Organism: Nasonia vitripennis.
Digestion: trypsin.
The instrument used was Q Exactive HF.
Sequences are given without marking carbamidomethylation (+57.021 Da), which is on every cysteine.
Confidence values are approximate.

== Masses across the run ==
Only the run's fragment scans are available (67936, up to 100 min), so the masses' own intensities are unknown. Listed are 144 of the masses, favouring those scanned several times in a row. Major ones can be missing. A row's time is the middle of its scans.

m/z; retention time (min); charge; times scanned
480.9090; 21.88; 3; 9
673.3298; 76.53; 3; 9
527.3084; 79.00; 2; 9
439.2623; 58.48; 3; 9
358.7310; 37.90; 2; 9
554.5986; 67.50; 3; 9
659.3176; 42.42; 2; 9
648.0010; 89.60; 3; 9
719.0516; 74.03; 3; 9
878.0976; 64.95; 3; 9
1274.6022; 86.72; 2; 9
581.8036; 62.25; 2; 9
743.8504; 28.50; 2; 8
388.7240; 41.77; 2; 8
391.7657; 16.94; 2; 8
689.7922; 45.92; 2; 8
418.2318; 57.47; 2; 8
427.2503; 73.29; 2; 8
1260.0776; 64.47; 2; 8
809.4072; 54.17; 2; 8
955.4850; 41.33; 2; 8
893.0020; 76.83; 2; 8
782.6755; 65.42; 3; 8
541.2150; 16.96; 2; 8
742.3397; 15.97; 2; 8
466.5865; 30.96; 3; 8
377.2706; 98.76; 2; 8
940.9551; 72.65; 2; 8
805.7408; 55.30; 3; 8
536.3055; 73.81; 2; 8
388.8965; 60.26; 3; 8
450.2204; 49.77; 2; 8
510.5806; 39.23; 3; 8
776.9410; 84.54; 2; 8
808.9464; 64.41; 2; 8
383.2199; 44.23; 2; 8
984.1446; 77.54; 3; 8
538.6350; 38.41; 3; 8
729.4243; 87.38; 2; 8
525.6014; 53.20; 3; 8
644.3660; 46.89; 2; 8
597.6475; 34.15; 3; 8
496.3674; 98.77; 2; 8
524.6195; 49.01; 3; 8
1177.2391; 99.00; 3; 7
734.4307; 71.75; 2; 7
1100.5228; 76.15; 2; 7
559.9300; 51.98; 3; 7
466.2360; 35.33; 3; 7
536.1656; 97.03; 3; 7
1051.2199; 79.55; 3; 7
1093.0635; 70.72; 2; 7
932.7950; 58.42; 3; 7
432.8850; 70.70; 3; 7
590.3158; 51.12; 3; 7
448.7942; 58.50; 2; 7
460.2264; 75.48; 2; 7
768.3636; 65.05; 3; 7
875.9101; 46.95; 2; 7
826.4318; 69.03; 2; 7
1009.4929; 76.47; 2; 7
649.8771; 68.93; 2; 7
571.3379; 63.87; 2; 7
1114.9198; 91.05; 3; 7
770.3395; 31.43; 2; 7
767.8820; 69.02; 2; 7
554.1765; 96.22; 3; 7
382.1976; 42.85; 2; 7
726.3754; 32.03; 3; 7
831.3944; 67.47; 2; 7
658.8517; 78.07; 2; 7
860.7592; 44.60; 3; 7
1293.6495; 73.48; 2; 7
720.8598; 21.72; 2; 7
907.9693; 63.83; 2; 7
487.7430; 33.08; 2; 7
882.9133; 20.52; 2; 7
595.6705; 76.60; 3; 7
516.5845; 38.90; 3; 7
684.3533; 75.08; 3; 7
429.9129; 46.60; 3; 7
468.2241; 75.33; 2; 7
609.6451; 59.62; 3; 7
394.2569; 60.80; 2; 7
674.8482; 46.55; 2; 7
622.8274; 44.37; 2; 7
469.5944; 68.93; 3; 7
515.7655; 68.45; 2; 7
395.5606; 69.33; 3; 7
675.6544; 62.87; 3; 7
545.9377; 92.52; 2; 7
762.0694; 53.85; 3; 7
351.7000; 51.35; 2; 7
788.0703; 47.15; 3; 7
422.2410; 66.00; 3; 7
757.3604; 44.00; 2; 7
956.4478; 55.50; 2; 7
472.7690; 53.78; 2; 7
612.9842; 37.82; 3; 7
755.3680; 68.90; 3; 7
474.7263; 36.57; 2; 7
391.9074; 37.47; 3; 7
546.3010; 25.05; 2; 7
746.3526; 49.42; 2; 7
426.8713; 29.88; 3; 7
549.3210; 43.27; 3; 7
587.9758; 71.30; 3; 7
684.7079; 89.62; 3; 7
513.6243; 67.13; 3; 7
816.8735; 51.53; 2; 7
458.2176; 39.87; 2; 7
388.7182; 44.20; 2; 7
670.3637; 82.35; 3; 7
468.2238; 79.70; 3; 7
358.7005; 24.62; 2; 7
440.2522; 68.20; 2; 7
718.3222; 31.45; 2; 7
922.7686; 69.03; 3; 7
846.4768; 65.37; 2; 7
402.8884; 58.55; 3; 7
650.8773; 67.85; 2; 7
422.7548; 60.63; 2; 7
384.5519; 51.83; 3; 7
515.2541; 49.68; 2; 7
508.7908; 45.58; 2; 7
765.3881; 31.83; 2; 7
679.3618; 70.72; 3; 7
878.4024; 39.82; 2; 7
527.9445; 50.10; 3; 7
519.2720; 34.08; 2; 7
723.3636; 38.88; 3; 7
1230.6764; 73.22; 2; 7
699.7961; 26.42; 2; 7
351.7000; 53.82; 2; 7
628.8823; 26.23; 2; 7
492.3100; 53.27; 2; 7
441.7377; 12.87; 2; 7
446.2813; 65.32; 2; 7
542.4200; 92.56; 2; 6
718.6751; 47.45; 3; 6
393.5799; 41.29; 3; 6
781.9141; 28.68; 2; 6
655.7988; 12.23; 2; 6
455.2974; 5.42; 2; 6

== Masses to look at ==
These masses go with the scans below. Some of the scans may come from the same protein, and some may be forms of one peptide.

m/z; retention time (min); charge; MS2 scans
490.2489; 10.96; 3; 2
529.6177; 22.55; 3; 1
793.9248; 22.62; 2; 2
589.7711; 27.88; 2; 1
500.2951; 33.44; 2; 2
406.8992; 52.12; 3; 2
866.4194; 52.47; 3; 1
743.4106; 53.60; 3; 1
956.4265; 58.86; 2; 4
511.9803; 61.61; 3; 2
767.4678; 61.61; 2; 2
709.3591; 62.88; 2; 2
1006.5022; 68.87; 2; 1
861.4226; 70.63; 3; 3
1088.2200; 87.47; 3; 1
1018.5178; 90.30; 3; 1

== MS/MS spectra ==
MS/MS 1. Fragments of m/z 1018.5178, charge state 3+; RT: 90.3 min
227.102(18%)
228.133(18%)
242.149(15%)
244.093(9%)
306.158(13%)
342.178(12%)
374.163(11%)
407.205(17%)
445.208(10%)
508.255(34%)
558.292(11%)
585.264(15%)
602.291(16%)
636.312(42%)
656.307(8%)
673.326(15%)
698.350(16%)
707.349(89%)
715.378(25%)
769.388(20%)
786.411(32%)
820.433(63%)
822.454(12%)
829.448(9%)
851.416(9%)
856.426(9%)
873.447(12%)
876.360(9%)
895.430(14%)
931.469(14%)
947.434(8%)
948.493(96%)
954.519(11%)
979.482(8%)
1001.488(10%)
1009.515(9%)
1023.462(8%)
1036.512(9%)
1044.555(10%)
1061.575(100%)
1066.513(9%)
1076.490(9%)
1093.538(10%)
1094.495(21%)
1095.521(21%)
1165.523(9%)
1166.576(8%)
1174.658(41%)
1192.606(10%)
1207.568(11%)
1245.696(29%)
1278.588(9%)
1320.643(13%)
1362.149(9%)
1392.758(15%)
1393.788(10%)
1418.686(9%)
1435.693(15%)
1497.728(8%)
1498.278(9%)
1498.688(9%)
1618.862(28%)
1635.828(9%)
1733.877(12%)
Labelled peaks:
internal PE 227.102
b2 228.133
internal IQ 242.149
internal QD 244.093
y2 306.158
b3 342.178
y3 407.205
internal PEFA 445.208
y4 508.255
internal PEFAI 558.292
b5-NH3 585.264
b5 602.291
y5 636.312
b6-NH3 698.350
y6 707.349
b6 715.378
b7-NH3 769.388
b7 786.411
y7 820.433
b8-NH3 856.426
b8 873.447
y16(2+) 931.469
y8 948.493
y18(2+) 1009.515
b9 1036.512
y9-NH3 1044.555
y9 1061.575
b10-NH3 1076.490
b10 1093.538
y10 1174.658
b11 1192.606
y11 1245.696
b12 1320.643
y12 1392.758
b13 1435.693
y14 1618.862
y15 1733.877
Candidates, best first: {"INNPYLASYGVQDPEFAIIQLAQTTMR": "99%"}

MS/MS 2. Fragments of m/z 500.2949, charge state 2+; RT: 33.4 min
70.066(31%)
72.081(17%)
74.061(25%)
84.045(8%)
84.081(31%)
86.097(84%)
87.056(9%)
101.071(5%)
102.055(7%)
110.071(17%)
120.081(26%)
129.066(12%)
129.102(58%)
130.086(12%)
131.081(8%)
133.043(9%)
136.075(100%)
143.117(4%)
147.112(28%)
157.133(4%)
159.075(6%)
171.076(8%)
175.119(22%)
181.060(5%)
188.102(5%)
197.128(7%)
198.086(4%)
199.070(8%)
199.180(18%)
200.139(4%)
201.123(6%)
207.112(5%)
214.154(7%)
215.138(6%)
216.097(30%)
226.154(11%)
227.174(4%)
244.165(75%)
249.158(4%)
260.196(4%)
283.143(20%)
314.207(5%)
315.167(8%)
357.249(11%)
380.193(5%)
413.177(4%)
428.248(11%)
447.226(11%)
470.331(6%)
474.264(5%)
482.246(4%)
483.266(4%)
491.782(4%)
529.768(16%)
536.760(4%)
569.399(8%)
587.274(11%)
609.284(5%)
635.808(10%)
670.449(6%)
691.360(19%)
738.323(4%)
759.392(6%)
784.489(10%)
Labelled peaks:
imm. P 70.066
imm. V 72.081
a1 74.061
imm. K-NH3 84.081
imm. L/I 86.097
imm. N 87.056
y1-H2O 129.102
y1-NH3 130.086
y1 147.112
a2 188.102
b2-H2O 198.086
b2-NH3 199.070
b2 216.097
y2-H2O 226.154
y2 244.165
internal TVI 314.207
internal NTV 315.167
y3 357.249
b4-H2O 413.177
internal NTVI 428.248
y4 470.331
prec-NH3(2+) 491.782
y5 569.399
y6 670.449
y7 784.489
Candidates, best first: {"TNNTVIIPK": "99%"}

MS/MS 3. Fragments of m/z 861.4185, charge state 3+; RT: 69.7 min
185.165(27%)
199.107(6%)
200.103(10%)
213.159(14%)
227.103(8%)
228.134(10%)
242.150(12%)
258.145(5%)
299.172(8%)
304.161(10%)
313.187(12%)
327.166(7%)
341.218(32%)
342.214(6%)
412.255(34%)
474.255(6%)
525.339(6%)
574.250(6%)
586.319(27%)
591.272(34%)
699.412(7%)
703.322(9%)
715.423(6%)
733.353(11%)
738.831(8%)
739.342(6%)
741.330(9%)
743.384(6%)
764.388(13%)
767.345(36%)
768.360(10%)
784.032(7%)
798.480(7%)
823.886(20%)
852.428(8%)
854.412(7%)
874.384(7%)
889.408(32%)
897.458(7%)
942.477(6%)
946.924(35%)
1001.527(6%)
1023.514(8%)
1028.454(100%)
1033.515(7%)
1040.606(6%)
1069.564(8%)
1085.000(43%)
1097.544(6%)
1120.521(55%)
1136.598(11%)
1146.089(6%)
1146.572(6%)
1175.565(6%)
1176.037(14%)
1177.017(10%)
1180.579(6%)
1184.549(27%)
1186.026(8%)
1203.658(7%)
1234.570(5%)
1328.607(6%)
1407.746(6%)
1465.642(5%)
Labelled peaks:
a2 185.165
internal QA 200.103
b2 213.159
internal VQ 228.134
internal LGA 242.150
internal VQA 299.172
y2 304.161
internal QAI 313.187
b3 341.218
b4 412.255
b5 525.339
y5-NH3 574.250
y5 591.272
y13(2+) 703.322
y14(2+) 738.831
y15(2+) 767.345
y16(2+) 823.886
y8 874.384
y17(2+) 889.408
y18(2+) 946.924
y19(2+) 1028.454
y20(2+) 1085.000
y21(2+) 1120.521
y22-NH3(2+) 1176.037
y22(2+) 1184.549
Candidates, best first: {"IVQAIYDMLGASSSNRPADSAEER selected as M+2": "99%"}

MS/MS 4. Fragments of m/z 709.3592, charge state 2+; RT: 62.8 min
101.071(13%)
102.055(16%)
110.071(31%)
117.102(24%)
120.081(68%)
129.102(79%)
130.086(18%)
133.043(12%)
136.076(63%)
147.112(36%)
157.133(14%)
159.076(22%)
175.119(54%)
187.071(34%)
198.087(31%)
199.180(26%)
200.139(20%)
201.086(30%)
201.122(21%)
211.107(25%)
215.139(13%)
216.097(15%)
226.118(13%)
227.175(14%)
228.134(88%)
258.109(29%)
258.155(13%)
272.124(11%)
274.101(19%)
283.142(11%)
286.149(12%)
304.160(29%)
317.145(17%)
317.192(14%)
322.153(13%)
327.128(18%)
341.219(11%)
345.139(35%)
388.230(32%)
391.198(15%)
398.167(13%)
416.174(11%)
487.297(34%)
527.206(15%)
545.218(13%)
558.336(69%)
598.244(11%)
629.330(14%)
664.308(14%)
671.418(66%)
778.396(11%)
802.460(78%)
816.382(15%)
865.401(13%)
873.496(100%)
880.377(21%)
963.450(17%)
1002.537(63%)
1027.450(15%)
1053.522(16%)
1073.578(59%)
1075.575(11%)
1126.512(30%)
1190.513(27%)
Labelled peaks:
imm. E 102.055
b2 159.076
y1 175.119
internal GE 187.071
b3-H2O 198.087
internal EA 201.086
b3 216.097
internal GEA 258.109
internal AEA 272.124
internal SGE 274.101
a4 317.145
y3 317.192
b4-H2O 327.128
b4 345.139
y4 388.230
b5-H2O 398.167
b5 416.174
y5 487.297
b6-H2O 527.206
b6 545.218
y6 558.336
b7-H2O 598.244
y7 671.418
y8 802.460
y9 873.496
y10 1002.537
y11 1073.578
Candidates, best first: {"ASGEAEAMLAVAAAR": "99%"}
Another precursor seems to contribute: VQYFSELNDM[Oxidation]R, 2+, precursor 709.32. Ions: b2 228.134, y2 322.153, b3 391.198, y5 664.308, y7 880.377, y8 1027.450, y9 1190.513

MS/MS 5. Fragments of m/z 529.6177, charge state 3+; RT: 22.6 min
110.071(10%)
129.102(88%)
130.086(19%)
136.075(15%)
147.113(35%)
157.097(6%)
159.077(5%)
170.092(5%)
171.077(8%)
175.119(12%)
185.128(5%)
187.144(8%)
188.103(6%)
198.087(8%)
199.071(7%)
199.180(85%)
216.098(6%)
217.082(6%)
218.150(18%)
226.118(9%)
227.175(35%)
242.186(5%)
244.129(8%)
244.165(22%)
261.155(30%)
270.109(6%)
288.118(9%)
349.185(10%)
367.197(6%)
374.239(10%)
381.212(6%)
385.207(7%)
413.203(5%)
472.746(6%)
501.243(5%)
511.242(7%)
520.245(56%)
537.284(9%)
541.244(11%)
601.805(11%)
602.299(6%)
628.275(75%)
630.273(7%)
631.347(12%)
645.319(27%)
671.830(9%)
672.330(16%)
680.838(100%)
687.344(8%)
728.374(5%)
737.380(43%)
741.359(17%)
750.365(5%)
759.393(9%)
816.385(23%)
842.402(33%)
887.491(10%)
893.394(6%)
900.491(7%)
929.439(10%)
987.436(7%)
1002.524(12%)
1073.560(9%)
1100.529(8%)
Labelled peaks:
y1-H2O 129.102
y1-NH3 130.086
y1 147.113
internal AS 159.077
internal LA 185.128
internal SE-H2O 199.071
a2 199.180
internal SE 217.082
b2 227.175
y2-NH3 244.129
y2 261.155
internal ASE-H2O 270.109
internal ASE 288.118
y3 374.239
y9(2+) 537.284
y10(2+) 601.805
y5 631.347
y11(2+) 645.319
y12-H2O(2+) 671.830
y12-NH3(2+) 672.330
y12(2+) 680.838
y13-H2O(2+) 728.374
y13(2+) 737.380
y6 759.393
y7 887.491
y8 1002.524
y9 1073.560
Candidates, best first: {"ILASEADKQEQINK": "99%"}

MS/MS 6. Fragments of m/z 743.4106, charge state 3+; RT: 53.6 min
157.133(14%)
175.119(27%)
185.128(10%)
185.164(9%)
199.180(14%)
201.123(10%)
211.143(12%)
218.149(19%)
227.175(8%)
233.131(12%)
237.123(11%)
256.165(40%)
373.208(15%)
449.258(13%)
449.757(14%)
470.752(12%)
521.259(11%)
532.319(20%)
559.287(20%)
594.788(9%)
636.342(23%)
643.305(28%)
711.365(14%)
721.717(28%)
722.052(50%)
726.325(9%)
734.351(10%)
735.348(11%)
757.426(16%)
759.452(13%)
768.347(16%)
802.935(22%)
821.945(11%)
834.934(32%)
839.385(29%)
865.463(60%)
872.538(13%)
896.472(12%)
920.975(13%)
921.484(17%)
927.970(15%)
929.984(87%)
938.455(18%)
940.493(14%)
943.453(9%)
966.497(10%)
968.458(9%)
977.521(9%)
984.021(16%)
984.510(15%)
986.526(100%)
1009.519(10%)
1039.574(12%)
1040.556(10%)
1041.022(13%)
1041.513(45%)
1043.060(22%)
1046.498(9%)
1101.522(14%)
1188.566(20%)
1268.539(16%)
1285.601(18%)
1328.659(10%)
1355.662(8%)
Labelled peaks:
y1 175.119
b3 256.165
y5 532.319
y14(2+) 757.426
y7 759.452
y15(2+) 821.945
y16(2+) 865.463
y8 872.538
y17-H2O(2+) 920.975
y17-H2O(2+) isotope 921.484
y17(2+) 929.984
y18-H2O(2+) 977.521
y18(2+) 986.526
y19(2+) 1043.060
b13 1355.662
Candidates, best first: {"AAILESEGIREADINIATGKR selected as M+1": "99%"}

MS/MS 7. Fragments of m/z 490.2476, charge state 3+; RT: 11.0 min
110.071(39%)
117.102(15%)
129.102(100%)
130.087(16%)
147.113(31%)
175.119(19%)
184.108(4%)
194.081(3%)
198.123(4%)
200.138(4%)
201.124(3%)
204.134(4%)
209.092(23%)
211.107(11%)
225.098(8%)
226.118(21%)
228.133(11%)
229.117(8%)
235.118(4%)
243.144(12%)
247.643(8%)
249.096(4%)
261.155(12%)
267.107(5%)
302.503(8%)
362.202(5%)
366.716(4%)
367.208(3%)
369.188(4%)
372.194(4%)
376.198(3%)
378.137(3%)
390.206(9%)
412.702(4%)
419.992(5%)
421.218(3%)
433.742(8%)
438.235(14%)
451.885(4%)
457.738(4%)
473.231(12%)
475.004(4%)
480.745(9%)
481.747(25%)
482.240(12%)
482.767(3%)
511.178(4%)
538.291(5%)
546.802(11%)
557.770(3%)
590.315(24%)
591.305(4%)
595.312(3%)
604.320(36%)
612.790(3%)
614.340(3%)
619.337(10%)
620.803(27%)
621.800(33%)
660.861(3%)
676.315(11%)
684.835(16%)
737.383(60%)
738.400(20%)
Labelled peaks: no ion series assigned
Candidates, best first: no peptide assigned

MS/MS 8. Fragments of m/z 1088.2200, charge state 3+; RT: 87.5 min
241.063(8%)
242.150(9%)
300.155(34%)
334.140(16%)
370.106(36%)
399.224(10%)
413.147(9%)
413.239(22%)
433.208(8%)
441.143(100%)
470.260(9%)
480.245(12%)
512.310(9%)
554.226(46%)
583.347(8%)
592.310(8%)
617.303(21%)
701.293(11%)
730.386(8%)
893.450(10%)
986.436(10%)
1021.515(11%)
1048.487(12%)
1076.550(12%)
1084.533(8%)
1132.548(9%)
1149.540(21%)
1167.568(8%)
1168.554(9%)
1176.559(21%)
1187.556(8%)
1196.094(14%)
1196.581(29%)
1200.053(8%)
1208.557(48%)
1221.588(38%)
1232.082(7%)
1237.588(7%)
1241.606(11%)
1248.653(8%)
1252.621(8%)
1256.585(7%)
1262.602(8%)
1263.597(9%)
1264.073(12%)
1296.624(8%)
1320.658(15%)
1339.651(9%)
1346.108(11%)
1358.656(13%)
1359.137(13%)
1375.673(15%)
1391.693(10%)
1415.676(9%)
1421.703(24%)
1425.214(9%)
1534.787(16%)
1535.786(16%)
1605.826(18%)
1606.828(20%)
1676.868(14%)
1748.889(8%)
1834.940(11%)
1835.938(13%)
Labelled peaks:
internal LGA 242.150
b3 300.155
internal AFD 334.140
b4 413.239
y4 480.245
b5 512.310
b6 583.347
y5 617.303
y6 730.386
y7 893.450
y8 1021.515
y9-H2O 1132.548
y22(2+) 1167.568
y10 1221.588
y24(2+) 1252.621
y11 1320.658
y26(2+) 1339.651
y12 1421.703
y13 1534.787
y13 isotope 1535.786
y14 1605.826
y14 isotope 1606.828
y15 1676.868
y17 1834.940
y17 isotope 1835.938
Candidates, best first: {"GLEIVASSLGAENGQSAAALTVAEQYIHAFDK selected as M+2": "55%", "GLEIVASSLGAEN[Deamidated]GQSAAALTVAEQYIHAFDK selected as M+1": "40%"}
Deamidation and a 13C precursor both add about 1 Da.

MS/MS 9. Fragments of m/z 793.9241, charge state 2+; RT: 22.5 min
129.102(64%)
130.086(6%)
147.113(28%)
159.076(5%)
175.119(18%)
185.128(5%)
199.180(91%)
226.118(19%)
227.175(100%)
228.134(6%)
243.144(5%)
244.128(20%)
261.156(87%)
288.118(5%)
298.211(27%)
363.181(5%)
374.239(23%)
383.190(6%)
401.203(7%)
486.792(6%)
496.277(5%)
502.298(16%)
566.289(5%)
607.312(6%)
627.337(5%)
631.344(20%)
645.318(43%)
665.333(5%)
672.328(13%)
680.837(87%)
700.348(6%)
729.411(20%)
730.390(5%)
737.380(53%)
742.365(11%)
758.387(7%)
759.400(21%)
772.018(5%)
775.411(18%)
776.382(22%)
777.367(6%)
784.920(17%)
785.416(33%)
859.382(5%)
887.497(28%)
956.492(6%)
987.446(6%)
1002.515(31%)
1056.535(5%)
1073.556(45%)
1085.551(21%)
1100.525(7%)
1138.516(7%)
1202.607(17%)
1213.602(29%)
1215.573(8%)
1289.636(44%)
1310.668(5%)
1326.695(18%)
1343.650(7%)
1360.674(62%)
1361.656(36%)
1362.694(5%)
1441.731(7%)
Same neutral mass as scan 5, in a different charge state and at about the same time. The peaks in common include scan 5's y5, y6, y7, y8, y9, y11(2+), y12(2+) and y13(2+).
Labelled peaks:
y1-H2O 129.102
y1-NH3 130.086
y1 147.113
internal AS 159.076
internal LA 185.128
a2 199.180
b2 227.175
internal IN 228.134
y2-H2O 243.144
y2-NH3 244.128
y2 261.156
internal ASE 288.118
b3 298.211
y3 374.239
internal LASE 401.203
b5-H2O 496.277
y4 502.298
b11(2+) 607.312
y5 631.344
y11(2+) 645.318
y12-NH3(2+) 672.328
y12(2+) 680.837
b7 700.348
y13(2+) 737.380
y6-NH3 742.365
y6 759.400
prec-H2O(2+) 784.920
prec-NH3(2+) 785.416
y7 887.497
b9 956.492
y8 1002.515
y9-NH3 1056.535
y9 1073.556
b10 1085.551
y10 1202.607
b11 1213.602
y11 1289.636
b12 1326.695
y12-NH3 1343.650
y12 1360.674
Candidates, best first: {"ILASEADKQEQINK": "99%"}

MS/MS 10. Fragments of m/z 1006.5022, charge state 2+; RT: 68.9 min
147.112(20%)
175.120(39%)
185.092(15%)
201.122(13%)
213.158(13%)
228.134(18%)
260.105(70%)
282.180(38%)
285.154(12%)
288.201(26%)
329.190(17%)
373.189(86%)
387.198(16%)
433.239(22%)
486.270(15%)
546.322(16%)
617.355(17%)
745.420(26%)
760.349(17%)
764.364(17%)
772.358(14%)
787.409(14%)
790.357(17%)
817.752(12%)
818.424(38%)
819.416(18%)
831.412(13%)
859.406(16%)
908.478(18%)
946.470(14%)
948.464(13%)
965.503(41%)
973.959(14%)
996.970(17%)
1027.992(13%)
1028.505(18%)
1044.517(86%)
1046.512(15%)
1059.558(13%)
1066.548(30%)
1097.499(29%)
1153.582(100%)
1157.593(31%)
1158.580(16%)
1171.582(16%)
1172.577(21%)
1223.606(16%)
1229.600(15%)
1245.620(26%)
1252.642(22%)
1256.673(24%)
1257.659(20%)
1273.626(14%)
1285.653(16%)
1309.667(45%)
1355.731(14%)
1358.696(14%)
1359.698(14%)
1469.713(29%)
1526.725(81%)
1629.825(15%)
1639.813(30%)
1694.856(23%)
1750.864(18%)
Labelled peaks:
y1 147.112
y2-NH3 201.122
internal LN 228.134
b2 260.105
b3 373.189
y4 433.239
b4 486.270
y5 546.322
y6 617.355
y8 745.420
b7 760.349
b8 859.406
y9 908.478
y10-NH3 948.464
y10 965.503
y11 1066.548
y12 1153.582
y13 1252.642
y14 1309.667
y15 1469.713
y16 1526.725
y17 1639.813
Candidates, best first: {"VCLLGCGVSTGYGAALNTAK": "99%"}

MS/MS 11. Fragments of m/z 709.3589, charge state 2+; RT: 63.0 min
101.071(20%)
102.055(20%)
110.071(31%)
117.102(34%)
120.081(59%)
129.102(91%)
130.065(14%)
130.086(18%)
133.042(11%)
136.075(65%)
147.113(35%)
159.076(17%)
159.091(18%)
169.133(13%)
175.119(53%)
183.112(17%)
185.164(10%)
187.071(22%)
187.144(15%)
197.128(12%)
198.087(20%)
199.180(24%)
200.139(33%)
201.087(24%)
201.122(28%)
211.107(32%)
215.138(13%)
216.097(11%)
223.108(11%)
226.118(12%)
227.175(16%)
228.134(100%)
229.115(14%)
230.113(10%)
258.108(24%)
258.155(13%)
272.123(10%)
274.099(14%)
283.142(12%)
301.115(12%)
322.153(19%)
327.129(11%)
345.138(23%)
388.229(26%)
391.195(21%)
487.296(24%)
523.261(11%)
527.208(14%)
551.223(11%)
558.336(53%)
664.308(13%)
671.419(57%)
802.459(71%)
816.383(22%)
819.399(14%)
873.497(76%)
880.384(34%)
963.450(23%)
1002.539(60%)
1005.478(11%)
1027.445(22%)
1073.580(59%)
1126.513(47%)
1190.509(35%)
Same precursor as scan 4 and at about the same time. Recurring here: that scan's y4, y5, y6, y7, y8, y9, y10 and y11.
Labelled peaks:
imm. E 102.055
b2 159.076
y1 175.119
b3-H2O 198.087
b3 216.097
internal GEA 258.108
internal AEA 272.123
b4-H2O 327.129
b4 345.138
y4 388.229
y5 487.296
b6-H2O 527.208
y6 558.336
y7 671.419
y8 802.459
y9 873.497
y10 1002.539
y11 1073.580
Candidates, best first: {"ASGEAEAMLAVAAAR": "99%"}
Another precursor seems to contribute: VQYFSELNDM[Oxidation]R, 2+, precursor 709.32. Ions: b2 228.134, y2 322.153, b3 391.195, y4 551.223, y5 664.308, y7 880.384, y8 1027.445, y9 1190.509

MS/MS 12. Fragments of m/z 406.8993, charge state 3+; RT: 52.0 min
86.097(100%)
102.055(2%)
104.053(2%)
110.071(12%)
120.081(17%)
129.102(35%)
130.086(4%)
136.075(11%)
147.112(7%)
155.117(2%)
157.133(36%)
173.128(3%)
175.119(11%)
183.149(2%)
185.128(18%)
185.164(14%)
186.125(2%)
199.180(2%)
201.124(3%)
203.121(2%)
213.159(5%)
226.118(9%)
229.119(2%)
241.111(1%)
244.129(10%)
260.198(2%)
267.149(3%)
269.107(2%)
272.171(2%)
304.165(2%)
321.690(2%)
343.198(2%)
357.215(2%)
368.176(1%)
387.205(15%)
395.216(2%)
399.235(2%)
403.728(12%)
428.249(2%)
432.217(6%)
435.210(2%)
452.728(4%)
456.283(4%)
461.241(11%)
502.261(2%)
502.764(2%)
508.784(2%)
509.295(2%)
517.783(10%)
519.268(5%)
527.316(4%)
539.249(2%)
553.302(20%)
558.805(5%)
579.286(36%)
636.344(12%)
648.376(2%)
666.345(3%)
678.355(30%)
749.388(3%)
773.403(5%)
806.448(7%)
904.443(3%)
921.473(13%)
Labelled peaks:
imm. L/I 86.097
imm. E 102.055
imm. F 120.081
a2 157.133
y1 175.119
b2 185.128
internal LD-CO 201.124
internal LD 229.119
internal DK 244.129
internal DKV 343.198
internal LDK 357.215
y6-NH3(2+) 395.216
y6(2+) 403.728
internal ALDK 428.249
y3 432.217
y7-NH3(2+) 452.728
internal LDKV 456.283
y7(2+) 461.241
y8(2+) 517.783
y9(2+) 553.302
y4 579.286
y5 678.355
y6 806.448
y7-NH3 904.443
y7 921.473
Candidates, best first: {"IALDKVFQER": "99%"}

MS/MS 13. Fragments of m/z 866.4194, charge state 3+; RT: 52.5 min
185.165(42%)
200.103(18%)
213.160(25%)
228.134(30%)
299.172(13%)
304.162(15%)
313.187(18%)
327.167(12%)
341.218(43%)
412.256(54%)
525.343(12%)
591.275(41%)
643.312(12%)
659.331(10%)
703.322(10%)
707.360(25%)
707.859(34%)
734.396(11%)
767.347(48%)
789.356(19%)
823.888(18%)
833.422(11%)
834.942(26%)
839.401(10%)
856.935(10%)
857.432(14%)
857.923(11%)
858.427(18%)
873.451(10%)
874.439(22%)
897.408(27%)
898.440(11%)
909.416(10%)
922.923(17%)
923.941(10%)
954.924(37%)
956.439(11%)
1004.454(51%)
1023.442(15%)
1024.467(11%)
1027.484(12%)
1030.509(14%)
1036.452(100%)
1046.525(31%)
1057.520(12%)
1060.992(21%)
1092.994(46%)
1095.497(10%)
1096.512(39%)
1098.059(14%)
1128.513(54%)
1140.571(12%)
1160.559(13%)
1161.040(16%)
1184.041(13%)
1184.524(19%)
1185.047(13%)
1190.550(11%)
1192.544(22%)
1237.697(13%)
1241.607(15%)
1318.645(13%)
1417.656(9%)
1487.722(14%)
Labelled peaks:
a2 185.165
internal QA 200.103
b2 213.160
internal VQ 228.134
internal VQA 299.172
y2 304.162
internal QAI 313.187
b3 341.218
b4 412.256
b5 525.343
y5 591.275
y13(2+) 703.322
y15(2+) 767.347
y16(2+) 823.888
y17(2+) 897.408
y18-CH4SO(2+) 922.923
y18(2+) 954.924
y19-CH4SO(2+) 1004.454
y19(2+) 1036.452
b9-NH3 1046.525
y20-CH4SO(2+) 1060.992
y20(2+) 1092.994
y21-CH4SO(2+) 1096.512
y21(2+) 1128.513
y22-NH3(2+) 1184.041
y22(2+) 1192.544
Candidates, best first: {"IVQAIYDM[Oxidation]LGASSSNRPADSAEER selected as M+1": "99%"}

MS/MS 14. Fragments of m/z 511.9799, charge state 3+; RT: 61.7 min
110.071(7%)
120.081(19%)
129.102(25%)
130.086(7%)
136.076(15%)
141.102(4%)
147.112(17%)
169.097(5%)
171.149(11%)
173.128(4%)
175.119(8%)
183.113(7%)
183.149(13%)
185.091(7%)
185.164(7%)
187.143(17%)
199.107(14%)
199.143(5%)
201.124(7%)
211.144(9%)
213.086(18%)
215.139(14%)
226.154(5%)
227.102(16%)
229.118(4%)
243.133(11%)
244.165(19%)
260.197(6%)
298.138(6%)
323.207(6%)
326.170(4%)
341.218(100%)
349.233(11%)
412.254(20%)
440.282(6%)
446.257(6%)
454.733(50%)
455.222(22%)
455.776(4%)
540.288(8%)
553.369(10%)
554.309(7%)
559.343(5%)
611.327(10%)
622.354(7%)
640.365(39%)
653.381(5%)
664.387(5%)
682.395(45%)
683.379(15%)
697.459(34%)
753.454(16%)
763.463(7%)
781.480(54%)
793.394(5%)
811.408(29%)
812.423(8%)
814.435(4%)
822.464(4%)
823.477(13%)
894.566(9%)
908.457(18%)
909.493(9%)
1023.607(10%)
Labelled peaks:
y1-H2O 129.102
y1-NH3 130.086
y1 147.112
b2 226.154
y2 244.165
y3-H2O 323.207
y3 341.218
y4 412.254
b4 440.282
b5 553.369
y6-H2O 622.354
y6 640.365
internal PLTLEV 653.381
y7 753.454
b7-H2O 763.463
b7 781.480
b8 894.566
b9 1023.607
Candidates, best first: {"KPLTLEVIEVAPPK": "99%"}
Another precursor seems to contribute: IPEAAFFAR, 2+, precursor 511.28. Ions: y1 175.119, b2 211.144, y4 540.288, y5 611.327, y7 811.408, y8 908.457

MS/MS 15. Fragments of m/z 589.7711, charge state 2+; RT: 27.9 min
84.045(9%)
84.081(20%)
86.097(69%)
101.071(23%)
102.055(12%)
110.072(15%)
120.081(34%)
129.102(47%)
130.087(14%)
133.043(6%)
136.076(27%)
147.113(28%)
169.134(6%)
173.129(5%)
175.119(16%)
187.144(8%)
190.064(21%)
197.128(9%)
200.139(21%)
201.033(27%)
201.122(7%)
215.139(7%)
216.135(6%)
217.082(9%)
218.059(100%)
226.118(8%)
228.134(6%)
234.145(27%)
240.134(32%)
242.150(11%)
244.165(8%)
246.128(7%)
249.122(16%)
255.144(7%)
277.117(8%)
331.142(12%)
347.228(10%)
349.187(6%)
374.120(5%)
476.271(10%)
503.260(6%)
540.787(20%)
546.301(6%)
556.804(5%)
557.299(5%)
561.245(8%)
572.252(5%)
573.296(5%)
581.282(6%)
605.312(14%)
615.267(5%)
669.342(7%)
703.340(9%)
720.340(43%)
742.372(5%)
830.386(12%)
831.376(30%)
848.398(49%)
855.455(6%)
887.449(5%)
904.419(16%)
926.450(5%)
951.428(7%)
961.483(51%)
Labelled peaks:
imm. E-H2O 84.045
imm. K-NH3 84.081
imm. L/I 86.097
imm. Q 101.071
imm. E 102.055
y1-H2O 129.102
y1-NH3 130.087
imm. C(cam) 133.043
y1 147.113
internal LS-CO 173.129
a2 190.064
internal LS 201.122
y2-H2O 216.135
b2 218.059
y2 234.145
internal LQ 242.150
b3 331.142
y3 347.228
internal DEE 374.120
y4 476.271
y5 605.312
y6 720.340
y7-H2O 830.386
y7-NH3 831.376
y7 848.398
y8 961.483
Candidates, best first: {"GCLQDEELSK": "99%"}

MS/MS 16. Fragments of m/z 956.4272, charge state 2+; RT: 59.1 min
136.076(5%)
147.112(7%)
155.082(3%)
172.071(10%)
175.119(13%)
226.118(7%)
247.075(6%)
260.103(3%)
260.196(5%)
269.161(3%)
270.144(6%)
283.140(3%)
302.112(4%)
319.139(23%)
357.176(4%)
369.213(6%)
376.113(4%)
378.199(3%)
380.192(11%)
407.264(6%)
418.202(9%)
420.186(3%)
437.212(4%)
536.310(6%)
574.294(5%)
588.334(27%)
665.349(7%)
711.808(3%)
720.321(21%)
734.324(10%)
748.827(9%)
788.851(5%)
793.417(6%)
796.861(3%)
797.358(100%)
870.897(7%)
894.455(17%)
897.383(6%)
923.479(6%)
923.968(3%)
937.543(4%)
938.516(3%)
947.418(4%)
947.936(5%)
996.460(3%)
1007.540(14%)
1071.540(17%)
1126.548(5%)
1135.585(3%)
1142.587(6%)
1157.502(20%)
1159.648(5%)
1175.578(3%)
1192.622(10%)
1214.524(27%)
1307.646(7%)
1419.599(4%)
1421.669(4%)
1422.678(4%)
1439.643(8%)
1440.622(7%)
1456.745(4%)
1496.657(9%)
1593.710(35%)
Labelled peaks:
y1 147.112
b2 247.075
y2 260.196
b3 376.113
y3 407.264
y4 536.310
y5 665.349
y6 793.417
y7 894.455
prec-NH3(2+) 947.418
y8 1007.540
y9 1135.585
y10-NH3 1175.578
y10 1192.622
y11 1307.646
Candidates, best first: {"MDENNDGQLTQEEFLK selected as M+1": "90%"}

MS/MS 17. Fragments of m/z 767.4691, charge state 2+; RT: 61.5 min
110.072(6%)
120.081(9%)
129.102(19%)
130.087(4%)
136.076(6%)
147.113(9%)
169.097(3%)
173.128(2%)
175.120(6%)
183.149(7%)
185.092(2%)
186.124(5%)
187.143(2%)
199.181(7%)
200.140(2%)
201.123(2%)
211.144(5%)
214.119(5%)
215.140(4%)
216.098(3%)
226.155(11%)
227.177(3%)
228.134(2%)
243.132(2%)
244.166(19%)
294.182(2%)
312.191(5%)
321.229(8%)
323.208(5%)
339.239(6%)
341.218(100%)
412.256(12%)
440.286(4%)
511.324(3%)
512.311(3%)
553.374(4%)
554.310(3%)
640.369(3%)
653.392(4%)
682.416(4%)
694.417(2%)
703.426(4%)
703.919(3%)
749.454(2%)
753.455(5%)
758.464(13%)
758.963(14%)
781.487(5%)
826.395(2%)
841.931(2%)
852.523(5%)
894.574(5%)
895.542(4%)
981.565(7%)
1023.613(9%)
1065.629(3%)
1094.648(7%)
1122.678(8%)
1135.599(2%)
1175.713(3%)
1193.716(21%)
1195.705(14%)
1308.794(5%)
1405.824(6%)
Same neutral mass as scan 14, at another charge and at about the same time. Shared peaks include scan 14's b8, b9, y1, y2, y3, y4, y6 and y7.
Labelled peaks:
y1-H2O 129.102
y1-NH3 130.087
y1 147.113
internal AP 169.097
internal PL-CO 183.149
internal LT-CO 187.143
internal PL 211.144
internal LT 215.140
b2 226.155
y2 244.166
internal PLT-H2O 294.182
internal PLT 312.191
b3-H2O 321.229
y3-H2O 323.208
b3 339.239
y3 341.218
y4 412.256
b4 440.286
y5 511.324
b9(2+) 512.311
b5 553.374
y6 640.369
internal PLTLEV 653.392
b6 682.416
b13(2+) 694.417
y13(2+) 703.426
y7 753.455
prec-H2O(2+) 758.464
prec-NH3(2+) 758.963
b7 781.487
y8 852.523
b8 894.574
y9 981.565
b9 1023.613
y10 1094.648
b10 1122.678
b11-H2O 1175.713
b11 1193.716
y11 1195.705
y12 1308.794
y13 1405.824
Candidates, best first: {"KPLTLEVIEVAPPK": "99%"}

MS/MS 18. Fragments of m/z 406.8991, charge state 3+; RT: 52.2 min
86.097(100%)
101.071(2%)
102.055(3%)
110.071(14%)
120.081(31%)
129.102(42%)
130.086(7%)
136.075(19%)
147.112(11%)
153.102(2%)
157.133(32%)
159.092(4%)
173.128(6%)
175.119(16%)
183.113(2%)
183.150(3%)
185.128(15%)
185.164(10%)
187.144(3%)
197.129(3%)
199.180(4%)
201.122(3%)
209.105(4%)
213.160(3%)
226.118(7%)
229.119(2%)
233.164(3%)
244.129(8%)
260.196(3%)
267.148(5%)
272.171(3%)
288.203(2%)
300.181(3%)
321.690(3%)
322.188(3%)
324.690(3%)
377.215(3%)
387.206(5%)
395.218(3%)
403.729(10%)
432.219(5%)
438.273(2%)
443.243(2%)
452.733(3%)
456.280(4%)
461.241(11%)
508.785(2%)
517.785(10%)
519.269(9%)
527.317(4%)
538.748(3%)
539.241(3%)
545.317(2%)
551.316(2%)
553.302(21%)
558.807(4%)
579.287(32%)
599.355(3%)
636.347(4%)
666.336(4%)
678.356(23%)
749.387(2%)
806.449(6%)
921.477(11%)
The same precursor as scan 12 and at about the same time. The peaks in common include scan 12's y4, y5, y6, y6(2+), y7, y7(2+), y8(2+) and y9(2+).
Labelled peaks:
imm. L/I 86.097
imm. Q 101.071
imm. E 102.055
imm. F 120.081
a2 157.133
y1 175.119
b2 185.128
internal LD-CO 201.122
internal LD 229.119
internal DK 244.129
y6-NH3(2+) 395.218
y6(2+) 403.729
y3 432.219
y7-NH3(2+) 452.733
internal LDKV 456.280
y7(2+) 461.241
y8(2+) 517.785
y9(2+) 553.302
y4 579.287
y5 678.356
y6 806.449
y7 921.477
Candidates, best first: {"IALDKVFQER": "99%"}

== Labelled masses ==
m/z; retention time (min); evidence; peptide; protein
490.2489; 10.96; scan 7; unlabelled; -
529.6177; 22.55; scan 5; ILASEADKQEQINK; Band 7 domain-containing protein (A0A7M7H6Q2)
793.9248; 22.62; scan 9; ILASEADKQEQINK; Band 7 domain-containing protein (A0A7M7H6Q2)
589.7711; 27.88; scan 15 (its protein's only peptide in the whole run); GCLQDEELSK; EF-hand domain-containing protein (A0A7M7J4D5) (rests on one peptide)
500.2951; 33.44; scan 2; TNNTVIIPK; Band 7 domain-containing protein (A0A7M7H6Q2)
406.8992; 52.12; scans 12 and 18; IALDKVFQER; Band 7 domain-containing protein (A0A7M7H6Q2)
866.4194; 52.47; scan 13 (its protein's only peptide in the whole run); IVQAIYDM[Oxidation]LGASSSNRPADSAEER selected as M+1; EF-hand domain-containing protein (A0A7M7J4D5) (rests on one peptide)
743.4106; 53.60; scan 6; AAILESEGIREADINIATGKR selected as M+1; Band 7 domain-containing protein (A0A7M7H6Q2)
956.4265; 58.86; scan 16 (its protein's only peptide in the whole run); MDENNDGQLTQEEFLK selected as M+1; EF-hand domain-containing protein (A0A7M7J4D5) (rests on one peptide)
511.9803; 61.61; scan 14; KPLTLEVIEVAPPK; S-(hydroxymethyl)glutathione dehydrogenase (A0A7M7H841)
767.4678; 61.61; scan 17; KPLTLEVIEVAPPK; S-(hydroxymethyl)glutathione dehydrogenase (A0A7M7H841)
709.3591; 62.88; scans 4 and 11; ASGEAEAMLAVAAAR; Band 7 domain-containing protein (A0A7M7H6Q2)
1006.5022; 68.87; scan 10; VCLLGCGVSTGYGAALNTAK; S-(hydroxymethyl)glutathione dehydrogenase (A0A7M7H841)
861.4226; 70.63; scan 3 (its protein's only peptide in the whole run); IVQAIYDMLGASSSNRPADSAEER selected as M+2; EF-hand domain-containing protein (A0A7M7J4D5) (rests on one peptide)
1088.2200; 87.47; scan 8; GLEIVASSLGAENGQSAAALTVAEQYIHAFDK selected as M+2 (uncertain); Band 7 domain-containing protein (A0A7M7H6Q2)
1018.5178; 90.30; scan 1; INNPYLASYGVQDPEFAIIQLAQTTMR; Band 7 domain-containing protein (A0A7M7H6Q2)

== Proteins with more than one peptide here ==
- Scans 1, 2, 4, 5, 6, 8, 9, 11, 12 and 18: 7 peptides of Band 7 domain-containing protein (100123383, A0A7M7H6Q2). These scans cover residues 119-145, 151-160, 212-232, 236-264, 267-298 and 302-310 of its 385 residues.
- Scans 3, 13, 15 and 16: 3 peptides of EF-hand domain-containing protein (A0A7M7J4D5). These scans cover residues 126-149 and 157-182 of its 186 residues.
- Scans 10, 14 and 17: 2 peptides of S-(hydroxymethyl)glutathione dehydrogenase (100118368, A0A7M7H841). These scans cover residues 21-34 and 172-191 of its 377 residues.